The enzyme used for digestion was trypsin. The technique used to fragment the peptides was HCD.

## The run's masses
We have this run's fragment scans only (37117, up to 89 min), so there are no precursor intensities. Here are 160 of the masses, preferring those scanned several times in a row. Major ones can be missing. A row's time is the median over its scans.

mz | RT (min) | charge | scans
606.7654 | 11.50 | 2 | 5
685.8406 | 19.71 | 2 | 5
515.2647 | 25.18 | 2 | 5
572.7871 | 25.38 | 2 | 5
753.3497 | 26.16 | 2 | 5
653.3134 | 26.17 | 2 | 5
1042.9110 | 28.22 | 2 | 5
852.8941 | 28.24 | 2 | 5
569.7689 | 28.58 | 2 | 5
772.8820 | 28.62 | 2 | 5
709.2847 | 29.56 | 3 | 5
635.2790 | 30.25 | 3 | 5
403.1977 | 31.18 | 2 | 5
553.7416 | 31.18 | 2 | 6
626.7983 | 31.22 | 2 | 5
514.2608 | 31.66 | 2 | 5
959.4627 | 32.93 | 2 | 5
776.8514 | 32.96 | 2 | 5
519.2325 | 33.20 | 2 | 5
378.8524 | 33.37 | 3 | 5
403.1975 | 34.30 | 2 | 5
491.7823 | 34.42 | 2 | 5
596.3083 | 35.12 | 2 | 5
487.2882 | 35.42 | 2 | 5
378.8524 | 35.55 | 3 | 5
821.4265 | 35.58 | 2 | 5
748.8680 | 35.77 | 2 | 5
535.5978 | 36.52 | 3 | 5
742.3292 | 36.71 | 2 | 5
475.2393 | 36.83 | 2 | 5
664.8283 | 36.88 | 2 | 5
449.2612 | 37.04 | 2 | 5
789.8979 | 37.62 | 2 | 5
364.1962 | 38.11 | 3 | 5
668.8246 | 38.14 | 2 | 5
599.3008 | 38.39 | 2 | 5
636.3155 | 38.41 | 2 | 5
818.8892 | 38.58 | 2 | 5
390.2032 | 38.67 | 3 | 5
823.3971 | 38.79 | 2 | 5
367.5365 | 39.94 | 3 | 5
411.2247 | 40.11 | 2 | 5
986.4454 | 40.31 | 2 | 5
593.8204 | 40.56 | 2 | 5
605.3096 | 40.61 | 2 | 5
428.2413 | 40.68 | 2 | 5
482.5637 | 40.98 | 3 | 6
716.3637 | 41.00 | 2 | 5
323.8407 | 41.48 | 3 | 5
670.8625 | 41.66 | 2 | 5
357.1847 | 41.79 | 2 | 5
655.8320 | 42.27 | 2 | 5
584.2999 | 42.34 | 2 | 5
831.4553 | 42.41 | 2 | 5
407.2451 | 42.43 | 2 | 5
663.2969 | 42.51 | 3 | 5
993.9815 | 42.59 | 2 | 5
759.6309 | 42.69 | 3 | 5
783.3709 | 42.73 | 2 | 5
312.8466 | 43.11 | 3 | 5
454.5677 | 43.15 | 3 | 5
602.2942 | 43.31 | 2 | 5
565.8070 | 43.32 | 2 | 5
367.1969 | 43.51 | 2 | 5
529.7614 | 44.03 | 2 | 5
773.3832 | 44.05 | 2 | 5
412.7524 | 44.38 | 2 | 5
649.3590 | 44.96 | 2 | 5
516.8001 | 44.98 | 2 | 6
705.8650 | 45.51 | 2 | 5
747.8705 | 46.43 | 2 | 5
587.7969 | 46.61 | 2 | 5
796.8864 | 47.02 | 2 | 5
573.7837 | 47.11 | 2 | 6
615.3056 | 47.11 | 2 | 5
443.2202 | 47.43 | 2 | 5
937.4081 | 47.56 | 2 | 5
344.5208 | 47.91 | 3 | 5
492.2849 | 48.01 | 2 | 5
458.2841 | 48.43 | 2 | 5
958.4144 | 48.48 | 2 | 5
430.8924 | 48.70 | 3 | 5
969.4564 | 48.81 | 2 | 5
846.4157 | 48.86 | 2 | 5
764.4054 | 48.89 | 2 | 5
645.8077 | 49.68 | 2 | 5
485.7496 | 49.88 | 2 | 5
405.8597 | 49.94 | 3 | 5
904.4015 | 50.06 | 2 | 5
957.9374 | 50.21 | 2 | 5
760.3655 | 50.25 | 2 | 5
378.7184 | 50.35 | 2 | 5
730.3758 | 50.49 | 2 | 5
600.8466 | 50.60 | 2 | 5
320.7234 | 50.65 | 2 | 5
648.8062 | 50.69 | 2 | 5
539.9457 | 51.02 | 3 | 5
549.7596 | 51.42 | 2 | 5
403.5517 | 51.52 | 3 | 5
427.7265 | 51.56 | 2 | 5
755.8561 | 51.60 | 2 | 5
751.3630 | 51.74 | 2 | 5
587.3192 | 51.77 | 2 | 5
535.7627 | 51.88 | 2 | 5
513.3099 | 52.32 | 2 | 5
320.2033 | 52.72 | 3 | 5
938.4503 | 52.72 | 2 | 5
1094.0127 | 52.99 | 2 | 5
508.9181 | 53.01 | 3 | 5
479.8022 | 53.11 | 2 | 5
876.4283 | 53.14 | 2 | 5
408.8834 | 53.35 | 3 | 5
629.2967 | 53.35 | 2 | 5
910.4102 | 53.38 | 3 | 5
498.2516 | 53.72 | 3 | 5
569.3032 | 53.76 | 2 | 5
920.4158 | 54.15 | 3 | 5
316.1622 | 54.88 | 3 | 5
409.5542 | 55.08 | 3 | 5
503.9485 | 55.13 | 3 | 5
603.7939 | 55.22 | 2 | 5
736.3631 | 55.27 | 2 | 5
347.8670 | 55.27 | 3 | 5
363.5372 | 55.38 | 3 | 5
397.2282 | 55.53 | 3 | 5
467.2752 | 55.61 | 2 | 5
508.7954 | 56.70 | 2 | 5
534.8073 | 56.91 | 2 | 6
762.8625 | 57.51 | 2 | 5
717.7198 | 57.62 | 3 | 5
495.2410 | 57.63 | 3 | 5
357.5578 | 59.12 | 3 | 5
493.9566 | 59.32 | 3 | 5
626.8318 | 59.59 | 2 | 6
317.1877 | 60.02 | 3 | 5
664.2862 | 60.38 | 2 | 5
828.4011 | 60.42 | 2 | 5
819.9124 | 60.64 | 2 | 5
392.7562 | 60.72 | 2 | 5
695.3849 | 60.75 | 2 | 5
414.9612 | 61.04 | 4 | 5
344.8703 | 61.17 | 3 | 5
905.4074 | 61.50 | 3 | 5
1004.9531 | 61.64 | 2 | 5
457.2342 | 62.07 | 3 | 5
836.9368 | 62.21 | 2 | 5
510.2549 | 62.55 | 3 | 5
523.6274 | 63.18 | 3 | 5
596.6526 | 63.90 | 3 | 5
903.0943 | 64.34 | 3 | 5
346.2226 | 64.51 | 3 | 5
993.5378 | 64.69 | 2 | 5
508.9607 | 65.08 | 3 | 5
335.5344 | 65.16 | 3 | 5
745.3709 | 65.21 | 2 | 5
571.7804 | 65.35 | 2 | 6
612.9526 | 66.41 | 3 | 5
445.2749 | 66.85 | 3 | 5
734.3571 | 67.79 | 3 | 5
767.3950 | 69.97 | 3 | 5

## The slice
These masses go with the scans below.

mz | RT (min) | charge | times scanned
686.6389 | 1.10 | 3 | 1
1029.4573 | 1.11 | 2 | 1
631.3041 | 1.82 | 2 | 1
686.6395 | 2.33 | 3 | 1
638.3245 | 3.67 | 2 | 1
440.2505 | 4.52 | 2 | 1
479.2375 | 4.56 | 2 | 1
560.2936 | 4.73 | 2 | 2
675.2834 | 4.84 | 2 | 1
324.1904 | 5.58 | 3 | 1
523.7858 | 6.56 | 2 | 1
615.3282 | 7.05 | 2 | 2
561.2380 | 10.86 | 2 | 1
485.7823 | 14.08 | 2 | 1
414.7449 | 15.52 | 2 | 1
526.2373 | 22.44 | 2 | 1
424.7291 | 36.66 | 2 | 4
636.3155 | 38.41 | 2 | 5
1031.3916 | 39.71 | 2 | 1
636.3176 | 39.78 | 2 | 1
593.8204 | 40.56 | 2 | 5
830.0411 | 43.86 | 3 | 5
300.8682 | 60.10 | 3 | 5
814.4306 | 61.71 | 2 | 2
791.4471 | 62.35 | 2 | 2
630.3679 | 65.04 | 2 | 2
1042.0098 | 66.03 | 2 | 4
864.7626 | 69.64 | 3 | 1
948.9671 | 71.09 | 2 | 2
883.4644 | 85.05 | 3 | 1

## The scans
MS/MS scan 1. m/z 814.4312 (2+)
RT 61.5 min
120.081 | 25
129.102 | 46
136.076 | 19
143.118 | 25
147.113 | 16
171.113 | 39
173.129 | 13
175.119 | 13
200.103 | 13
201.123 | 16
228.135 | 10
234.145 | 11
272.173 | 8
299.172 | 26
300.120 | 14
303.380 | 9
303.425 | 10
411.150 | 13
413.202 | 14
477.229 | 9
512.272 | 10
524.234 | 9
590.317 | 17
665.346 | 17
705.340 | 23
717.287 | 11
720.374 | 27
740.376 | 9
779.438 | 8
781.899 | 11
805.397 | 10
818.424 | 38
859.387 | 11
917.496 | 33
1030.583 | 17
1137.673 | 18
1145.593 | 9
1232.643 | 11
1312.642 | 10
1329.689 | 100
Ions assigned: 129.102: y1-H2O, 143.118: a2, 147.113: y1, 171.113: b2, 200.103: internal-AQ, 228.135: internal-LN, 234.145: y2, 299.172: b3, 300.120: internal-PSD, 413.202: internal-PSDI, 477.229: y4, 512.272: internal-PSDIV, 590.317: y5, 665.346: y12++, 705.340: y6, 720.374: y13-H2O++, 818.424: y7, 917.496: y8, 1030.583: y9, 1145.593: y10, 1232.643: y11, 1329.689: y12
Likeliest peptide: VAQPSDIVLDLNESK
Reliability: 99%

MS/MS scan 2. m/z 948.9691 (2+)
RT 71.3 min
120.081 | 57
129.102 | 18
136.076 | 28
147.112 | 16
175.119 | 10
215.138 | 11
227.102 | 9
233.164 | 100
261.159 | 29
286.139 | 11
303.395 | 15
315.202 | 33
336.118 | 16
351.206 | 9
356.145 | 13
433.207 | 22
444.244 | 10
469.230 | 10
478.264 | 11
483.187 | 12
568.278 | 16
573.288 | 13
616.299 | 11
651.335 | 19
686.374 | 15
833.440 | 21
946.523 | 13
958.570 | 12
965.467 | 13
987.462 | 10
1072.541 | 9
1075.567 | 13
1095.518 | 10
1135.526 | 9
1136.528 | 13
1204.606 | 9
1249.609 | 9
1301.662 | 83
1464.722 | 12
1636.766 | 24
Ions assigned: 120.081: imm(F), 129.102: y1-H2O, 136.076: imm(Y), 147.112: y1, 227.102: internal-PE, 233.164: a2, 261.159: b2, 286.139: internal-IGD, 315.202: y3, 336.118: internal-GDY, 356.145: internal-PEE, 433.207: b4, 444.244: y4, 469.230: internal-PEEL, 573.288: y5, 616.299: internal-PEELF, 651.335: y11++, 686.374: y6, 833.440: y7, 946.523: y8, 1075.567: y9, 1204.606: y10, 1301.662: y11, 1464.722: y12, 1636.766: y14
Likeliest peptide: FIGDYPEELFIEEPAK
Reliability: 99%

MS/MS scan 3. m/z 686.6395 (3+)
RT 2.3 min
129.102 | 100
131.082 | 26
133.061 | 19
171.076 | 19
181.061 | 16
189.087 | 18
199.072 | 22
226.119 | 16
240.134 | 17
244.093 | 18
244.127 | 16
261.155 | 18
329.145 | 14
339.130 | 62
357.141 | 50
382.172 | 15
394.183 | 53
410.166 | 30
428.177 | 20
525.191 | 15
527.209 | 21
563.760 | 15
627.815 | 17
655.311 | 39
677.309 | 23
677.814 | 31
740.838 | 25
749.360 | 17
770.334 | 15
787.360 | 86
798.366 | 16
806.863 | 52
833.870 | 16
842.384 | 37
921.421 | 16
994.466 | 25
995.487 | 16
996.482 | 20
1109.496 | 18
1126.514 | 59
Ions assigned: 131.082: y2++, 133.061: y1, 189.087: a2, 199.072: b2-H2O, 226.119: internal-PGA, 244.093: internal-DQ, 244.127: y2-NH3, 261.155: y2, 357.141: b4-H2O, 394.183: y7++, 428.177: b5-H2O, 527.209: internal-PGENE, 563.760: y11++, 627.815: y12++, 655.311: internal-PGENEK, 740.838: y14-NH3++, 749.360: y14++, 770.334: y7-NH3, 787.360: y7, 806.863: y15++, 833.870: y16-NH3++, 842.384: y16++, 921.421: y18++, 1109.496: y11-NH3, 1126.514: y11
Likeliest peptide: ESGTADQDKPGANPGENEKN
Reliability: 90%

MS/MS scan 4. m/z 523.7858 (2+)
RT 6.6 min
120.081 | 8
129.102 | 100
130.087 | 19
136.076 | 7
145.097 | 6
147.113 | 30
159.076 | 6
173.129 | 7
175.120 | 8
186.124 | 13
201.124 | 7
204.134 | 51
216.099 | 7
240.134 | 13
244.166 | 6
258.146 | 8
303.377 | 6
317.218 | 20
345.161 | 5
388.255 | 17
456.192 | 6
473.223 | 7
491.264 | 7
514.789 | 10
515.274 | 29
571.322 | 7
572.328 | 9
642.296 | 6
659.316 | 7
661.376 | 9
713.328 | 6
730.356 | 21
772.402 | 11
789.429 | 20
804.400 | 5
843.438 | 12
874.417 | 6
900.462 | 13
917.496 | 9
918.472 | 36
Ions assigned: 129.102: y1-H2O, 130.087: y1-NH3, 147.113: y1, 186.124: y2-H2O, 204.134: y2, 240.134: b2-H2O, 258.146: b2, 317.218: y3, 345.161: internal-C(+57.02)IA, 388.255: y4, 515.274: p-NH3++, 642.296: b5-NH3, 659.316: b5, 661.376: y6, 713.328: b6-NH3, 730.356: b6, 772.402: y7-NH3, 789.429: y7, 843.438: b7, 900.462: b8, 918.472: y8
Likeliest peptide: KEQC(+57.02)IALGK
Reliability: 99%

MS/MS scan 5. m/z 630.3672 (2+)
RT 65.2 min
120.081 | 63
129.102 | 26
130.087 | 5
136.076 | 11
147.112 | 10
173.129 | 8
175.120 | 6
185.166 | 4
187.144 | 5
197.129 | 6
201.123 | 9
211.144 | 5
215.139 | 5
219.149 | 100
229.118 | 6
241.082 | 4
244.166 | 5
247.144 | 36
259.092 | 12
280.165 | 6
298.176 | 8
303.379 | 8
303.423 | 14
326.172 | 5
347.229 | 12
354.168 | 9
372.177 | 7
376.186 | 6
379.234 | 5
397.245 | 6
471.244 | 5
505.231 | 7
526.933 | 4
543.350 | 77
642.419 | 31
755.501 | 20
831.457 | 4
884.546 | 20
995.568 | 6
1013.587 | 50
Ions assigned: 120.081: imm(F), 129.102: y1-H2O, 130.087: y1-NH3, 147.112: y1, 173.129: internal-VT-CO, 197.129: internal-VP, 201.123: internal-VT, 219.149: a2, 229.118: internal-VE, 241.082: internal-EE-H2O, 247.144: b2, 259.092: internal-EE, 280.165: internal-PVT-H2O, 298.176: internal-PVT, 347.229: y3, 354.168: internal-EEI-H2O, 372.177: internal-EEI, 376.186: b3, 397.245: internal-VPVT, 471.244: internal-VEEI, 505.231: b4, 543.350: y5, 642.419: y6, 755.501: y7, 884.546: y8, 995.568: y9-H2O, 1013.587: y9
Likeliest peptide: FVEEIVPVTVK
Reliability: 99%

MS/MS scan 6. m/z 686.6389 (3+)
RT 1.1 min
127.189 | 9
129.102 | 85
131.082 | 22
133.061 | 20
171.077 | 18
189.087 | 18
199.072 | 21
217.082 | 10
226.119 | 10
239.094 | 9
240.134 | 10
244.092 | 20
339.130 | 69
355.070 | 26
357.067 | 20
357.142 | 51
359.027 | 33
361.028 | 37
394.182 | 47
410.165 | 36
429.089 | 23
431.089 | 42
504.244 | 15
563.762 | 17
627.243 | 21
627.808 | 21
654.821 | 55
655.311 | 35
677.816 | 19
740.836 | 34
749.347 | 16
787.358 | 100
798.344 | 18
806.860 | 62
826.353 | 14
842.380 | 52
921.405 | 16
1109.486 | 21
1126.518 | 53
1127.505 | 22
Same precursor as scan 3. Shared peaks include that scan's y7++, y11, y11++, y12++, y14++, y15++, y16++ and y18++.
Ions assigned: 131.082: y2++, 133.061: y1, 189.087: a2, 199.072: b2-H2O, 217.082: b2, 226.119: internal-PGA, 244.092: internal-DQ, 357.142: b4-H2O, 394.182: y7++, 504.244: y4, 563.762: y11++, 627.808: y12++, 740.836: y14-NH3++, 749.347: y14++, 787.358: y7, 798.344: y15-NH3++, 806.860: y15++, 826.353: b17-NH3++, 842.380: y16++, 921.405: y18++, 1109.486: y11-NH3, 1126.518: y11
Likeliest peptide: ESGTADQDKPGANPGENEKN
Reliability: 99%

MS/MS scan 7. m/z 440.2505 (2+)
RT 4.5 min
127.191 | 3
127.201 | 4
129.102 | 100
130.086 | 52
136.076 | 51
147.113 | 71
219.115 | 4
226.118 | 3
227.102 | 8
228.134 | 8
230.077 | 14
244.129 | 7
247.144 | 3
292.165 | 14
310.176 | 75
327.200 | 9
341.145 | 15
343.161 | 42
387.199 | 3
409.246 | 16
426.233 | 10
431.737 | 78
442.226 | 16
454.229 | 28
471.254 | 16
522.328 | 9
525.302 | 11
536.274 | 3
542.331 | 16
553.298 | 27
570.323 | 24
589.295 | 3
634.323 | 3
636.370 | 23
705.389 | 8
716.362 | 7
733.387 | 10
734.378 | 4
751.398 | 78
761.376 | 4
Ions assigned: 129.102: y1-H2O, 130.086: y1-NH3, 136.076: imm(Y), 147.113: y1, 226.118: b2-H2O, 227.102: b2-NH3, 228.134: internal-NL, 230.077: internal-DN, 244.129: b2, 292.165: y2-H2O, 310.176: y2, 327.200: internal-NLV, 341.145: b3-NH3, 343.161: internal-DNL, 409.246: y3, 431.737: p-NH3++, 442.226: internal-DNLV, 454.229: b4-NH3, 471.254: b4, 522.328: y4, 542.331: a5, 553.298: b5-NH3, 570.323: b5, 636.370: y5, 705.389: a6, 716.362: b6-NH3, 733.387: b6, 751.398: y6
Likeliest peptide: KDNLVYK
Reliability: 99%

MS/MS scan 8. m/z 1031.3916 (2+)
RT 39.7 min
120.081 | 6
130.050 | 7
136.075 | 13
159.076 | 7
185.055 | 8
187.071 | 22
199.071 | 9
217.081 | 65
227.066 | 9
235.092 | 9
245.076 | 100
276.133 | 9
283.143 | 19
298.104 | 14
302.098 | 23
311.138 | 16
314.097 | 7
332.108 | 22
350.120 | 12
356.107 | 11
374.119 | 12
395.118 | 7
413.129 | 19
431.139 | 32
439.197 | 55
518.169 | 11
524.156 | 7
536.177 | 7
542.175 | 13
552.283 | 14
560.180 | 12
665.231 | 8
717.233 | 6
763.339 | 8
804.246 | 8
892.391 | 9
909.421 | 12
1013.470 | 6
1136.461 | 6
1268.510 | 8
Ions assigned: 120.081: imm(F), 136.075: imm(Y), 159.076: internal-EG-CO, 187.071: internal-EG, 217.081: y2-H2O, 227.066: internal-ED-H2O, 235.092: y2, 245.076: internal-ED, 276.133: internal-FQ, 283.143: a2, 302.098: internal-GED, 311.138: b2, 332.108: y3-H2O, 350.120: y3, 356.107: internal-EDE-H2O, 374.119: internal-EDE, 431.139: internal-DEEG, 439.197: b3, 518.169: y5-H2O, 536.177: y5, 552.283: b4, 665.231: y6, 763.339: b6-NH3, 892.391: b7-NH3, 909.421: b7, 1136.461: b9-NH3, 1268.510: b10
Likeliest peptide: YFQINNEDEDEEGEDES
Reliability: 99%

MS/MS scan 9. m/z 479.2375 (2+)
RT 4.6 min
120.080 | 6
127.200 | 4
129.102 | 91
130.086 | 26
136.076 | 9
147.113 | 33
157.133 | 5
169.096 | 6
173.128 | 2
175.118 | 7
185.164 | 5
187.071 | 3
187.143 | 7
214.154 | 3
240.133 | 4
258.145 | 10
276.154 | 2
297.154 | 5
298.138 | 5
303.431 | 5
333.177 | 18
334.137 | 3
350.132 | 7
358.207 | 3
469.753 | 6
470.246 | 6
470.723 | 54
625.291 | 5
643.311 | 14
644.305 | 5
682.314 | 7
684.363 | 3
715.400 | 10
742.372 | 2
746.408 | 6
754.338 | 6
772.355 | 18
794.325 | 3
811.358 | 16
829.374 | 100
Ions assigned: 120.080: imm(F), 129.102: y1-H2O, 130.086: y1-NH3, 136.076: imm(Y), 147.113: y1, 169.096: b2-NH3, 187.071: internal-GE, 258.145: y2-H2O, 276.154: y2, 297.154: b3-H2O, 298.138: b3-NH3, 333.177: y3, 470.723: p-NH3++, 625.291: b5, 643.311: y5, 682.314: b6, 754.338: y6-H2O, 772.355: y6, 794.325: b7-NH3, 811.358: b7, 829.374: y7
Likeliest peptide: KGEYFGEK
Reliability: 99%

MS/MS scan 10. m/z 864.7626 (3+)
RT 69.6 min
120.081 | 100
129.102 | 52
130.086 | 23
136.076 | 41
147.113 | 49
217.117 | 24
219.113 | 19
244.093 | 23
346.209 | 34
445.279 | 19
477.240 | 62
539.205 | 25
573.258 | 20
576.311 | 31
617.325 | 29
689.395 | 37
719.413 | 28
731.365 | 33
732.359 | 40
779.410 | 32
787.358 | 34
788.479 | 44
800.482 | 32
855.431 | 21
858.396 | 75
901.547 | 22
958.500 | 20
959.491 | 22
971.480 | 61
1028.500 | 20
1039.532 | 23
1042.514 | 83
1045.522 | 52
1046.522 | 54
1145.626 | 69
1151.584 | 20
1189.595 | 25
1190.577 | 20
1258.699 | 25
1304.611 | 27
Ions assigned: 120.081: imm(F), 129.102: y1-H2O, 130.086: y1-NH3, 147.113: y1, 219.113: internal-AF, 244.093: internal-DQ, 346.209: y3, 445.279: y4, 477.240: b9-H2O++, 573.258: b5, 617.325: y6, 731.365: y7, 787.358: b7, 858.396: b8, 958.500: y9, 971.480: b9, 1028.500: y10-NH3, 1042.514: b10, 1045.522: y10, 1046.522: y10 13C, 1189.595: b11, 1304.611: b12
Likeliest peptide: SRDVDVDALAFDQLSNLNGDVAQK with an M+2 precursor
Reliability: 60%
Also possible: SRDVDVDALAFDQLSNLN(+0.98)GDVAQK with an M+1 precursor 20%; SRDVDVDALAFDQ(+0.98)LSNLNGDVAQK with an M+1 precursor 10%; SRDVDVDALAFDQLSN(+0.98)LNGDVAQK with an M+1 precursor 5%

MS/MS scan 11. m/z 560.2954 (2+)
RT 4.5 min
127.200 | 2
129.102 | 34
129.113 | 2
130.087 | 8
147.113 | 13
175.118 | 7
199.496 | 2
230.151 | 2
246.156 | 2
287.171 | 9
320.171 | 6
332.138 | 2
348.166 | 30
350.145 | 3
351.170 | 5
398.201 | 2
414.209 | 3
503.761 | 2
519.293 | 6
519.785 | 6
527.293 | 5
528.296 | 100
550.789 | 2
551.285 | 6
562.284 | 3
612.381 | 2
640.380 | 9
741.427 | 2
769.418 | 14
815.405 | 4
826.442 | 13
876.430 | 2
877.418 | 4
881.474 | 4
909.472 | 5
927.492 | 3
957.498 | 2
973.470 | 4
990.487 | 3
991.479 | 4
Ions assigned: 129.102: y1-H2O, 129.113: a1, 130.087: y1-NH3, 147.113: y1, 230.151: y2-CH4SO, 287.171: y3-CH4SO, 351.170: y3, 414.209: b3, 527.293: b4, 528.296: p-CH4SO++, 551.285: p-H2O++, 612.381: a5, 640.380: b5, 741.427: a6, 769.418: b6, 826.442: b7, 909.472: b8-CH4SO, 973.470: b8
Likeliest peptide: RQEIIEGM(+15.99)K
Reliability: 99%

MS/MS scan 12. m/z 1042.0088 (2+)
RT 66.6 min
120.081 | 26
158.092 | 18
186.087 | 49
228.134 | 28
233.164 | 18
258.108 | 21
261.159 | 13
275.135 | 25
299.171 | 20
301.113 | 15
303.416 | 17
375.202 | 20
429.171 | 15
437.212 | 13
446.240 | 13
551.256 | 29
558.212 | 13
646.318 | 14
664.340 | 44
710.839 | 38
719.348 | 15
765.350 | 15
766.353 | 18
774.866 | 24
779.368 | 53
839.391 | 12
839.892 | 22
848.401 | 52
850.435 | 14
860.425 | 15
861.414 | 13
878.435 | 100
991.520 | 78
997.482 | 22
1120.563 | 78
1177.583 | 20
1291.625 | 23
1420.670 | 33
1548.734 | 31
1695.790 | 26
Ions assigned: no assignments
Likeliest peptide: no peptide assigned

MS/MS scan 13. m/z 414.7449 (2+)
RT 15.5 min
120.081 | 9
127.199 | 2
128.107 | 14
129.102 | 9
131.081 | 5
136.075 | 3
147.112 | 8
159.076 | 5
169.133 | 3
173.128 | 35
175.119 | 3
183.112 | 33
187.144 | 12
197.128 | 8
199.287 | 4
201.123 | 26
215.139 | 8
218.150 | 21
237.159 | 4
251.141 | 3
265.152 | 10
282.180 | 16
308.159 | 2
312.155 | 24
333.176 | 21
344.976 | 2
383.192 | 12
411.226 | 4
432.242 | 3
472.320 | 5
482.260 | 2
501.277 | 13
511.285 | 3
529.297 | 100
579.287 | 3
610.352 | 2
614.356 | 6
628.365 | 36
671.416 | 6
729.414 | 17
Ions assigned: 129.102: y1-H2O, 147.112: y1, 169.133: internal-VP-CO, 173.128: a2, 183.112: b2-H2O, 197.128: internal-VP, 201.123: b2, 218.150: y2, 265.152: y5++, 282.180: b3-H2O, 312.155: internal-PVD, 333.176: y3, 383.192: internal-PVDA, 411.226: internal-VPVD, 432.242: y4, 511.285: y5-H2O, 529.297: y5, 610.352: y6-H2O, 628.365: y6, 729.414: y7
Likeliest peptide: VTVPVDAK
Reliability: 99%

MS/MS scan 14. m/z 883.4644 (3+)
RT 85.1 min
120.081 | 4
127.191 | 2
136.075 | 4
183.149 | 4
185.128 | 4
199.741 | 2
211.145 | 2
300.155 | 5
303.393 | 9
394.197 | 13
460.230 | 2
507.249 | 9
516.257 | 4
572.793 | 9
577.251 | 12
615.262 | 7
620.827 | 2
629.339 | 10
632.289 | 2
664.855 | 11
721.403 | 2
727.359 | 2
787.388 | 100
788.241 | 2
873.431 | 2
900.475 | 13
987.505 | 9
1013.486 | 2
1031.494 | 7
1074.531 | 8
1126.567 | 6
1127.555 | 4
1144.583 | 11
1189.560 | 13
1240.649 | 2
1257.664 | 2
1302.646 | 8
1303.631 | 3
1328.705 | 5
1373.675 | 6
Ions assigned: no assignments
Likeliest peptide: no confident match

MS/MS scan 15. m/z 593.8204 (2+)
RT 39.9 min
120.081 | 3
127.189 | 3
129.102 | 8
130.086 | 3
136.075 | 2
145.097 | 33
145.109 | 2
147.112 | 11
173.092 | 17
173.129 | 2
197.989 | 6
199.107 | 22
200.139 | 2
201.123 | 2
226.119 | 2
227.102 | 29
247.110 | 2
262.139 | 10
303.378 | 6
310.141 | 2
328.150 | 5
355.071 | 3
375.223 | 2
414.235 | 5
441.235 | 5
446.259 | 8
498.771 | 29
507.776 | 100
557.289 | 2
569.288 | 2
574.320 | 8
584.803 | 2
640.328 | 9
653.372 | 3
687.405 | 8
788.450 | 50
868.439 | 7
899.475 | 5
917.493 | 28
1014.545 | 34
Ions assigned: 129.102: y1-H2O, 130.086: y1-NH3, 145.097: a2, 147.112: y1, 173.092: b2, 199.107: internal-PE-CO, 227.102: internal-PE, 262.139: y2, 310.141: internal-PET-H2O, 328.150: internal-PET, 375.223: y3, 414.235: internal-TLQA, 441.235: internal-PETL, 446.259: y4, 498.771: y9-H2O++, 507.776: y9++, 557.289: y5-NH3, 569.288: internal-PETLQ, 574.320: y5, 640.328: internal-PETLQA, 687.405: y6, 788.450: y7, 899.475: y8-H2O, 917.493: y8, 1014.545: y9
Likeliest peptide: TAPETLQAIDK
Reliability: 99%

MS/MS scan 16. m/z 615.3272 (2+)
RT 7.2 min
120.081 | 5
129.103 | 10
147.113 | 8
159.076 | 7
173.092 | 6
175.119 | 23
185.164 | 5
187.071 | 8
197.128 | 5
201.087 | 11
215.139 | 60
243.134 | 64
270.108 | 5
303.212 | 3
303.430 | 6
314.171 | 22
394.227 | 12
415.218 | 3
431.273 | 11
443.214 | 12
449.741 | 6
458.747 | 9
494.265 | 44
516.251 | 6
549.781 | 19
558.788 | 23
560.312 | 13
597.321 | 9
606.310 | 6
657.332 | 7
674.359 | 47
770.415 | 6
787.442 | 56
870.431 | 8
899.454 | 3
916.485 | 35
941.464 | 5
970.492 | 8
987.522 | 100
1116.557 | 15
Ions assigned: 173.092: internal-EA-CO, 175.119: y1, 201.087: internal-EA, 215.139: a2, 243.134: b2, 303.212: y2, 314.171: b3, 394.227: y6++, 415.218: a4, 431.273: y3, 443.214: b4, 449.741: y7-H2O++, 458.747: y7++, 494.265: y8++, 549.781: y9-H2O++, 558.788: y9++, 560.312: y4, 657.332: y5-NH3, 674.359: y5, 770.415: y6-NH3, 787.442: y6, 899.454: y7-NH3, 916.485: y7, 970.492: y8-NH3, 987.522: y8, 1116.557: y9
Likeliest peptide: LEAELNEQKR
Reliability: 99%

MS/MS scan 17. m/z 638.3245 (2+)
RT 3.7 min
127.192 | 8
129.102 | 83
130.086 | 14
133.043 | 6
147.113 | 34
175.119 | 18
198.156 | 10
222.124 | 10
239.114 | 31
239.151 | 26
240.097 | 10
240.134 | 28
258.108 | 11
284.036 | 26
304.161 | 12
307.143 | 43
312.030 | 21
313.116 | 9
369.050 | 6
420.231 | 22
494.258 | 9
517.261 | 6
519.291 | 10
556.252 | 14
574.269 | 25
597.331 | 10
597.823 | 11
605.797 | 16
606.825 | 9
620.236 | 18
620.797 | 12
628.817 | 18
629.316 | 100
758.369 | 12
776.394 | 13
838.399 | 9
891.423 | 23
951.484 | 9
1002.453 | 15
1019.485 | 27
Ions assigned: 129.102: y1-H2O, 130.086: y1-NH3, 133.043: imm(C(cam)), 147.113: y1, 239.151: b2-H2O, 240.097: internal-QE-H2O, 240.134: b2-NH3, 258.108: internal-QE, 307.143: y2, 420.231: y3, 519.291: y4, 629.316: p-H2O++, 776.394: y6, 838.399: b7-H2O, 891.423: y7, 951.484: b8-H2O, 1002.453: y8-NH3, 1019.485: y8
Likeliest peptide: QKQDQEVLC(+57.02)K
Reliability: 99%

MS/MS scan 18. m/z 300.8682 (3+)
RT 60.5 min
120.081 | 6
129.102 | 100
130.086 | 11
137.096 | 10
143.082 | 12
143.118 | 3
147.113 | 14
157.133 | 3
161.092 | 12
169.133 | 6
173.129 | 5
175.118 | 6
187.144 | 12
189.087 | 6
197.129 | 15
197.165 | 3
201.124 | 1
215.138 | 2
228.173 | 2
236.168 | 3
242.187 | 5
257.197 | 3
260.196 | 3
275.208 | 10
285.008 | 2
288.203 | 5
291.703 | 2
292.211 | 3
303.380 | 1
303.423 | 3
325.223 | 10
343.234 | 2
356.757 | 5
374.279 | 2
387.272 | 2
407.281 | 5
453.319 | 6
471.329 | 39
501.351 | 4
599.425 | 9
Ions assigned: 129.102: y1-H2O, 130.086: y1-NH3, 147.113: y1, 161.092: a2, 189.087: b2, 236.168: y4++, 257.197: y2-H2O, 275.208: y2, 291.703: y5-NH3++, 325.223: internal-KPV, 343.234: internal-TLK, 356.757: y6++, 374.279: y3, 407.281: y7++, 453.319: y4-H2O, 471.329: y4, 599.425: y5
Likeliest peptide: STLKPVKK
Reliability: 99%

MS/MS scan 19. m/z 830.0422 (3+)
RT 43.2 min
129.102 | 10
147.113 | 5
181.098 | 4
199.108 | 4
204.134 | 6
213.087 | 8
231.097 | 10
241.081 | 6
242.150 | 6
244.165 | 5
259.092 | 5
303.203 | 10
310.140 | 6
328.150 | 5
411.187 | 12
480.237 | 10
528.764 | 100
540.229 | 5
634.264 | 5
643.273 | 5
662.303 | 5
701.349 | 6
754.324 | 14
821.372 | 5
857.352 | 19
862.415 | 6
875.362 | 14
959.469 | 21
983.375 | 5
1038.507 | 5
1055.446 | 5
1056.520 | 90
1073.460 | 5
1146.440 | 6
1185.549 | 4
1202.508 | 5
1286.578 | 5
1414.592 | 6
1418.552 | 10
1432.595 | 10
Ions assigned: 129.102: y1-H2O, 147.113: y1, 181.098: internal-PT-H2O, 199.108: internal-PT, 204.134: y2, 231.097: a2, 241.081: b2-H2O, 259.092: b2, 303.203: y3, 310.140: internal-EPT-H2O, 328.150: internal-EPT, 480.237: y9++, 528.764: y10++, 643.273: b11-H2O++, 662.303: y6, 857.352: b7-H2O, 862.415: y8, 875.362: b7, 959.469: y9, 1038.507: y10-H2O, 1055.446: b9-H2O, 1056.520: y10, 1073.460: b9, 1202.508: b10, 1414.592: b12-H2O, 1432.595: b12
Likeliest peptide: EEEKTEEPTETEPPTVDEDVGK
Reliability: 99%

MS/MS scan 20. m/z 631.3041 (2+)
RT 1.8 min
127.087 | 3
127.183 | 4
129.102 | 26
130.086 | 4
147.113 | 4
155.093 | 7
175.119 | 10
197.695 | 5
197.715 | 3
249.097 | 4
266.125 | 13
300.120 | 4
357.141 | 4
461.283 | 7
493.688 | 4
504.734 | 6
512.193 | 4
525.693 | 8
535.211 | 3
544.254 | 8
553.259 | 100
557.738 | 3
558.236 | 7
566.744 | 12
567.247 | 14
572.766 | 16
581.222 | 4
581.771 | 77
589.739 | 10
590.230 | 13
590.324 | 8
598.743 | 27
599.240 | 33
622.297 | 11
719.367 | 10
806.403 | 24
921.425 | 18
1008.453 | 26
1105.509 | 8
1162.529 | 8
Ions assigned: 129.102: a2, 175.119: y1, 300.120: internal-PSD, 357.141: internal-GPSD, 461.283: y4, 504.734: y9++, 544.254: b11++, 553.259: y10++, 572.766: y11-H2O++, 581.771: y11++, 590.324: y5, 622.297: p-H2O++, 719.367: y6, 806.403: y7, 921.425: y8, 1008.453: y9, 1105.509: y10, 1162.529: y11
Likeliest peptide: VGPSDSEEASKR
Reliability: 99%

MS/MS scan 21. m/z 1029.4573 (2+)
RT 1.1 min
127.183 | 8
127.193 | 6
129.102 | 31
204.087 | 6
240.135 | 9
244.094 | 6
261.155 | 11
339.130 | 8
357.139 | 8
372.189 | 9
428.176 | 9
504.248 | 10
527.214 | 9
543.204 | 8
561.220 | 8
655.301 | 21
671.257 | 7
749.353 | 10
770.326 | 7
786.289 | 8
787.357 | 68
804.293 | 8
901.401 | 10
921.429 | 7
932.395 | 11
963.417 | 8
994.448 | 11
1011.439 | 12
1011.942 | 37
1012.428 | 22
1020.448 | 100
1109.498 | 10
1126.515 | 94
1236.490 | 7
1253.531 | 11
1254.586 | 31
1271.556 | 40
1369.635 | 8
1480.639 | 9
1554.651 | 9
Same neutral mass as scan 3, in a different charge state. Recurring here: that scan's y2, y7, y11, y14++ and y18++.
Ions assigned: 244.094: internal-DQ, 261.155: y2, 357.139: b4-H2O, 372.189: y3-H2O, 428.176: b5-H2O, 504.248: y4, 527.214: internal-PGENE, 543.204: b6-H2O, 561.220: b6, 655.301: internal-PGENEK, 671.257: b7-H2O, 749.353: y14++, 770.326: y7-NH3, 786.289: b8-H2O, 787.357: y7, 804.293: b8, 901.401: y8, 921.429: y18++, 932.395: b9, 963.417: b19++, 1011.439: b10-H2O, 1012.428: b10-NH3, 1020.448: p-H2O++, 1109.498: y11-NH3, 1126.515: y11, 1253.531: b13-H2O, 1254.586: y12, 1271.556: b13, 1369.635: y13, 1480.639: y14-NH3, 1554.651: b16
Likeliest peptide: ESGTADQDKPGANPGENEKN
Reliability: 99%

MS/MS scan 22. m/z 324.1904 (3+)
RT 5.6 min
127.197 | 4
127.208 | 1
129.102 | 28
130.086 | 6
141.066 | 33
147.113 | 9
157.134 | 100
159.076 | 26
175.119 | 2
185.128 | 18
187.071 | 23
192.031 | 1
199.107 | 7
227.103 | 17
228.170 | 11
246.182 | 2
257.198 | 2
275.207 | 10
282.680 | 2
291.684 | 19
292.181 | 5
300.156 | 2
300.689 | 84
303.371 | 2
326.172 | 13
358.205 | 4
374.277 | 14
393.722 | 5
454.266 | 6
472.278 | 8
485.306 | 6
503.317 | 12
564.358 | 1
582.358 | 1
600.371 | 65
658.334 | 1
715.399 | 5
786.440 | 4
Ions assigned: 129.102: y1-H2O, 130.086: y1-NH3, 147.113: y1, 157.134: a2, 159.076: internal-AD-CO, 185.128: b2, 187.071: internal-AD, 199.107: internal-PE-CO, 227.103: internal-PE, 228.170: a3, 257.198: y2-H2O, 275.207: y2, 291.684: y5-H2O++, 300.156: internal-IAD, 300.689: y5++, 326.172: internal-PEV, 358.205: y6++, 374.277: y3, 393.722: y7++, 454.266: internal-PEVK, 485.306: y4-H2O, 503.317: y4, 582.358: y5-H2O, 600.371: y5, 715.399: y6, 786.440: y7
Likeliest peptide: AIADPEVKK
Reliability: 99%

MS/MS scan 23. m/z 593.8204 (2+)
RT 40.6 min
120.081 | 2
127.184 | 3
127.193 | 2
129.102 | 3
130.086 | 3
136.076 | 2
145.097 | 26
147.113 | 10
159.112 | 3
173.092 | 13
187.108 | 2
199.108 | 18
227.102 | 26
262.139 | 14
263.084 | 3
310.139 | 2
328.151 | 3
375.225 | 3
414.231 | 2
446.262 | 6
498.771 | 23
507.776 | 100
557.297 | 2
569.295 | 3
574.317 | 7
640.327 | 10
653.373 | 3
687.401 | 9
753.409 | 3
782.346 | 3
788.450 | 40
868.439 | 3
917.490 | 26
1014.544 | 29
The same precursor as scan 15. Recurring here: that scan's y3, y4, y5, y6, y7, y8, y9 and y9++.
Ions assigned: 129.102: y1-H2O, 130.086: y1-NH3, 145.097: a2, 147.113: y1, 173.092: b2, 199.108: internal-PE-CO, 227.102: internal-PE, 262.139: y2, 310.139: internal-PET-H2O, 328.151: internal-PET, 375.225: y3, 414.231: internal-TLQA, 446.262: y4, 498.771: y9-H2O++, 507.776: y9++, 557.297: y5-NH3, 569.295: internal-PETLQ, 574.317: y5, 640.327: internal-PETLQA, 687.401: y6, 788.450: y7, 917.490: y8, 1014.544: y9
Likeliest peptide: TAPETLQAIDK
Reliability: 99%

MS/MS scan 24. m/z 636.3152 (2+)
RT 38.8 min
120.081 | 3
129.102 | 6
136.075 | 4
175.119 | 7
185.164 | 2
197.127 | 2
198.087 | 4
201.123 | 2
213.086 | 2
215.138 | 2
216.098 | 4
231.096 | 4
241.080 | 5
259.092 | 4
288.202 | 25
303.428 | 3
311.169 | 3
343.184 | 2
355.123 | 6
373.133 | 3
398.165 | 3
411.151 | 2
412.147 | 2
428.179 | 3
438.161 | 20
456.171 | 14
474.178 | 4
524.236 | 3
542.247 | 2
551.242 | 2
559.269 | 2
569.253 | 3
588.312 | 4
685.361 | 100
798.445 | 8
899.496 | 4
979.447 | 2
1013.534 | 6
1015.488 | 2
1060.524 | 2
Ions assigned: 175.119: y1, 197.127: internal-TL-H2O, 198.087: internal-NT-H2O, 215.138: internal-TL, 216.098: internal-NT, 231.096: a2, 241.080: b2-H2O, 259.092: b2, 288.202: y2, 343.184: y7++, 355.123: b3-H2O, 373.133: b3, 398.165: internal-PGAGD, 456.171: b4-H2O, 474.178: b4, 569.253: b5-H2O, 588.312: y6, 685.361: y7, 798.445: y8, 899.496: y9, 1013.534: y10
Likeliest peptide: ED(+14.02)NTLPGAGDIR
Reliability: 45%
Also possible: E(+14.02)DNTLPGAGDIR 40%

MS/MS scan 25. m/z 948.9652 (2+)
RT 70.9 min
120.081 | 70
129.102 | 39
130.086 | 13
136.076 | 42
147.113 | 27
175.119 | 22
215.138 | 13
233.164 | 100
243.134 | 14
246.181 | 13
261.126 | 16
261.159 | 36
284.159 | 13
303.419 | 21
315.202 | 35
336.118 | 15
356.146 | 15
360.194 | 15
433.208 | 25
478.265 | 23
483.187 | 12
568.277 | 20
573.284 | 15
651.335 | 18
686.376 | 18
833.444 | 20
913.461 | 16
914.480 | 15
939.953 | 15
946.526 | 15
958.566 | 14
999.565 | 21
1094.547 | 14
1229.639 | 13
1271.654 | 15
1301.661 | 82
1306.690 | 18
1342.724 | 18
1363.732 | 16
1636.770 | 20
Same precursor as scan 2 and at about the same time. Shared peaks include scan 2's y3, y5, y6, y7, y8, y11, y11++ and y14.
Ions assigned: 120.081: imm(F), 129.102: y1-H2O, 130.086: y1-NH3, 136.076: imm(Y), 147.113: y1, 215.138: internal-EL-CO, 233.164: a2, 243.134: internal-EL, 261.126: internal-YP, 261.159: b2, 315.202: y3, 336.118: internal-GDY, 356.146: internal-PEE, 433.208: b4, 573.284: y5, 651.335: y11++, 686.376: y6, 833.444: y7, 939.953: p-H2O++, 946.526: y8, 1301.661: y11, 1636.770: y14
Likeliest peptide: FIGDYPEELFIEEPAK
Reliability: 99%

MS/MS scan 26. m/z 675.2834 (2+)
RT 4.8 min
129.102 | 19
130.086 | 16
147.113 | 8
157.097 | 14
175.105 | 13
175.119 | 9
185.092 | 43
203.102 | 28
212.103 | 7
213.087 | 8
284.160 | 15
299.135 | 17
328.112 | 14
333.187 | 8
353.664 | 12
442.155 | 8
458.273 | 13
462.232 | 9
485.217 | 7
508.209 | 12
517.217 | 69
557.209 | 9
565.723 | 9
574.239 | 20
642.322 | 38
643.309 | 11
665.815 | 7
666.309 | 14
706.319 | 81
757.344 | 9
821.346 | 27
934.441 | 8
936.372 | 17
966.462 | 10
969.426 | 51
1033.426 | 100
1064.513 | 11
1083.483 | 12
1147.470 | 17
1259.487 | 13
Ions assigned: 175.119: y1, 185.092: b2-H2O, 203.102: b2, 212.103: internal-NP, 213.087: internal-PD, 299.135: b3-H2O, 328.112: internal-PDD, 333.187: y3, 353.664: y6++, 442.155: internal-NPDD, 462.232: y4, 485.217: y9-CH4SO++, 508.209: y9-H2O++, 517.217: y9++, 565.723: y10-NH3++, 574.239: y10++, 642.322: y6-CH4SO, 706.319: y6, 757.344: y7-CH4SO, 821.346: y7, 936.372: y8, 969.426: y9-CH4SO, 1033.426: y9, 1147.470: y10
Likeliest peptide: TTNPDDPM(+15.99)ESAR
Reliability: 99%

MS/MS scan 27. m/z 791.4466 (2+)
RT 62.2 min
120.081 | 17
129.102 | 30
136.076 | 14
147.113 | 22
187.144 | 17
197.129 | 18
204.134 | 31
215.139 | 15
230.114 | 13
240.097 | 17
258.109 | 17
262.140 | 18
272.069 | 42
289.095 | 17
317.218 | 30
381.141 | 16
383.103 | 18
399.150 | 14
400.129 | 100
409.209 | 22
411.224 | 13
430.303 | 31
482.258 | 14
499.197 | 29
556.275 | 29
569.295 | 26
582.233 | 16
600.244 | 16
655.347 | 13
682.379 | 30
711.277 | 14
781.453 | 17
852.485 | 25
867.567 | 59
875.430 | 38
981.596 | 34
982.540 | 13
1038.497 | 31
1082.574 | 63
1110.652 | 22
Ions assigned: 129.102: y1-H2O, 147.113: y1, 187.144: a2, 197.129: b2-H2O, 204.134: y2, 215.139: b2, 317.218: y3, 430.303: y4, 867.567: y8, 1110.652: y10
Likeliest peptide: ITEQENPNLIILGK
Reliability: 99%
Likely also present: QGETQYGYVFFDK, charge 2, m/z 791.36; its peaks: 262.140: y2, 409.209: y3, 556.275: y4, 655.347: y5, 875.430: y7, 1038.497: y8

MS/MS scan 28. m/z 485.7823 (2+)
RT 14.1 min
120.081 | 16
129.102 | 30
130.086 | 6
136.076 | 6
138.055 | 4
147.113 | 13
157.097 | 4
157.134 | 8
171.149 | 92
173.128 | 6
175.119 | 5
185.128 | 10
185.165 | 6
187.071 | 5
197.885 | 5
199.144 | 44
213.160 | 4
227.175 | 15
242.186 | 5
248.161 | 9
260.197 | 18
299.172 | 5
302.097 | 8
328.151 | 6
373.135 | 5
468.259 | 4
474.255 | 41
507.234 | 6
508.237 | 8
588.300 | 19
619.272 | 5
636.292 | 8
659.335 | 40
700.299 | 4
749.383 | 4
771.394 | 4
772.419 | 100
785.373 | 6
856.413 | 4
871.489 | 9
Ions assigned: 129.102: y1-H2O, 130.086: y1-NH3, 147.113: y1, 157.134: internal-IA-CO, 171.149: a2, 185.128: internal-IA, 185.165: internal-VI-CO, 199.144: b2, 213.160: internal-VI, 248.161: y2, 299.172: internal-IAN, 328.151: internal-PET, 474.255: y4, 588.300: y5, 659.335: y6, 772.419: y7, 871.489: y8
Likeliest peptide: VVIANPETK
Reliability: 99%

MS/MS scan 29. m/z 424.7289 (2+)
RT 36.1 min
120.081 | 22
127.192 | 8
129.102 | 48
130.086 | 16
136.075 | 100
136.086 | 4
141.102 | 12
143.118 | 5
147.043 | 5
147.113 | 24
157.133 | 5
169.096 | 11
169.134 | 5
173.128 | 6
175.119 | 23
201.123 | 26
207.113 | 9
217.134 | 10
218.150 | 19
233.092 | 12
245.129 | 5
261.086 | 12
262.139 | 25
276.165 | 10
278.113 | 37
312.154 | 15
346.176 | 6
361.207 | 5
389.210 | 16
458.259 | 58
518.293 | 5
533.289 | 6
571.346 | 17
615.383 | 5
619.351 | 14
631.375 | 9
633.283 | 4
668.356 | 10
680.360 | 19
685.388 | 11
Ions assigned: 129.102: y1-H2O, 130.086: y1-NH3, 136.075: imm(Y), 147.113: y1, 261.086: b2-NH3, 262.139: y2, 278.113: b2, 312.154: internal-PVD, 361.207: y3, 458.259: y4, 571.346: y5, 668.356: y6-NH3, 685.388: y6
Likeliest peptide: YNIPVDK
Reliability: 99%

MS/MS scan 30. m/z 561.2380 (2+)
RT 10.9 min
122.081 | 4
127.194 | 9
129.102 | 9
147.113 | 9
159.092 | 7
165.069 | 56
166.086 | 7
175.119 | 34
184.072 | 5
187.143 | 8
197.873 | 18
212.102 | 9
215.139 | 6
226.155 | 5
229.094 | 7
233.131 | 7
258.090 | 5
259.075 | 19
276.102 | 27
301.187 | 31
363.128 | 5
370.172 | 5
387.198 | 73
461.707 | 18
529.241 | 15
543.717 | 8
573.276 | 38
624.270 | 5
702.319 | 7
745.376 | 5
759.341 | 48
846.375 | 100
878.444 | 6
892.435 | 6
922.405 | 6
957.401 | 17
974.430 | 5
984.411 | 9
Ions assigned: 159.092: imm(W), 175.119: y1, 212.102: b2-CH4SO, 258.090: b2-H2O, 259.075: b2-NH3, 276.102: b2, 363.128: b3, 370.172: y3-NH3, 387.198: y3, 529.241: p-CH4SO++, 573.276: y4, 702.319: y5, 759.341: y6, 846.375: y7, 957.401: y8-NH3, 974.430: y8
Likeliest peptide: M(+15.99)QSGEWPDR
Reliability: 99%

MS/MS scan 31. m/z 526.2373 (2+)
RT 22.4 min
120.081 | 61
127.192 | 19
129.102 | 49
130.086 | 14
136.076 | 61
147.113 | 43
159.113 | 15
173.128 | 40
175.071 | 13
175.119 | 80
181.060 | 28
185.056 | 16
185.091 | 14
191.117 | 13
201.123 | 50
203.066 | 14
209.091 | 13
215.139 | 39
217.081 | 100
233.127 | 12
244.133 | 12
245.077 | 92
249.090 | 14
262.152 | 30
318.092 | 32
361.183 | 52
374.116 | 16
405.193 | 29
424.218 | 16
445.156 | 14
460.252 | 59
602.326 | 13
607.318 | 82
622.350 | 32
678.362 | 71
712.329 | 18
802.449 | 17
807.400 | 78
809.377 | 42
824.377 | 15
Ions assigned: 120.081: imm(F), 175.119: y1, 217.081: a2, 245.077: b2, 361.183: y3, 374.116: b3, 445.156: b4, 460.252: y4, 607.318: y5, 678.362: y6, 807.400: y7
Likeliest peptide: DEEAFVADR
Reliability: 99%

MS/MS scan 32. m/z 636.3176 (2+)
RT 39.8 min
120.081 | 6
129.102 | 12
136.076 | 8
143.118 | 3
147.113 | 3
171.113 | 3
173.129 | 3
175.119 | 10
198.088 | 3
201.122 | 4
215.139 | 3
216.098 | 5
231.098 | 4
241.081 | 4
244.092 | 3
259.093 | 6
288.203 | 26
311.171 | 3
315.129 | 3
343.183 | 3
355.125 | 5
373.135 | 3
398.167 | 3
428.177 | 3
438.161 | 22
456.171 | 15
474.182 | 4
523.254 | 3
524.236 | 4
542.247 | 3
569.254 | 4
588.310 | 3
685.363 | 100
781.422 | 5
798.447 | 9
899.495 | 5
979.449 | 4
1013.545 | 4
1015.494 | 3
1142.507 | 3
Ions assigned: no assignments
Likeliest peptide: no peptide assigned

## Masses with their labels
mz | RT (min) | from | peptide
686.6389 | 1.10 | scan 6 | ESGTADQDKPGANPGENEKN
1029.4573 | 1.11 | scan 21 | ESGTADQDKPGANPGENEKN
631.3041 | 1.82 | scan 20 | VGPSDSEEASKR
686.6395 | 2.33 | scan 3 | ESGTADQDKPGANPGENEKN
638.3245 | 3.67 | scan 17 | QKQDQEVLC(+57.02)K
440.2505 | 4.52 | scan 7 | KDNLVYK
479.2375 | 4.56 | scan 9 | KGEYFGEK
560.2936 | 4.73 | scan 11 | RQEIIEGM(+15.99)K
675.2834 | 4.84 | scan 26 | TTNPDDPM(+15.99)ESAR
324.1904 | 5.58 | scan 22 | AIADPEVKK
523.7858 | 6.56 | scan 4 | KEQC(+57.02)IALGK
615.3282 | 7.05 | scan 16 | LEAELNEQKR
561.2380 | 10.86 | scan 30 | M(+15.99)QSGEWPDR
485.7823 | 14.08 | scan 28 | VVIANPETK
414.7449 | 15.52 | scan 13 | VTVPVDAK
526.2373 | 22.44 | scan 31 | DEEAFVADR
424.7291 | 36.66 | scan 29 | YNIPVDK
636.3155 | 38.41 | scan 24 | ED(+14.02)NTLPGAGDIR (site uncertain)
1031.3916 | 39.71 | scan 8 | YFQINNEDEDEEGEDES
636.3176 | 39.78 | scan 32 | unknown
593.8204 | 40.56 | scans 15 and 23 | TAPETLQAIDK
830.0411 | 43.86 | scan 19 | EEEKTEEPTETEPPTVDEDVGK
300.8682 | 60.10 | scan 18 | STLKPVKK
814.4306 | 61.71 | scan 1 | VAQPSDIVLDLNESK
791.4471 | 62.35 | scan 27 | ITEQENPNLIILGK
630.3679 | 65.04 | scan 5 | FVEEIVPVTVK
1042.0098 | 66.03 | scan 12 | unknown
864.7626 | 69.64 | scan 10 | SRDVDVDALAFDQLSNLNGDVAQK with an M+2 precursor (uncertain)
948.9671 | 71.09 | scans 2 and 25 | FIGDYPEELFIEEPAK
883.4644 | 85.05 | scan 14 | unknown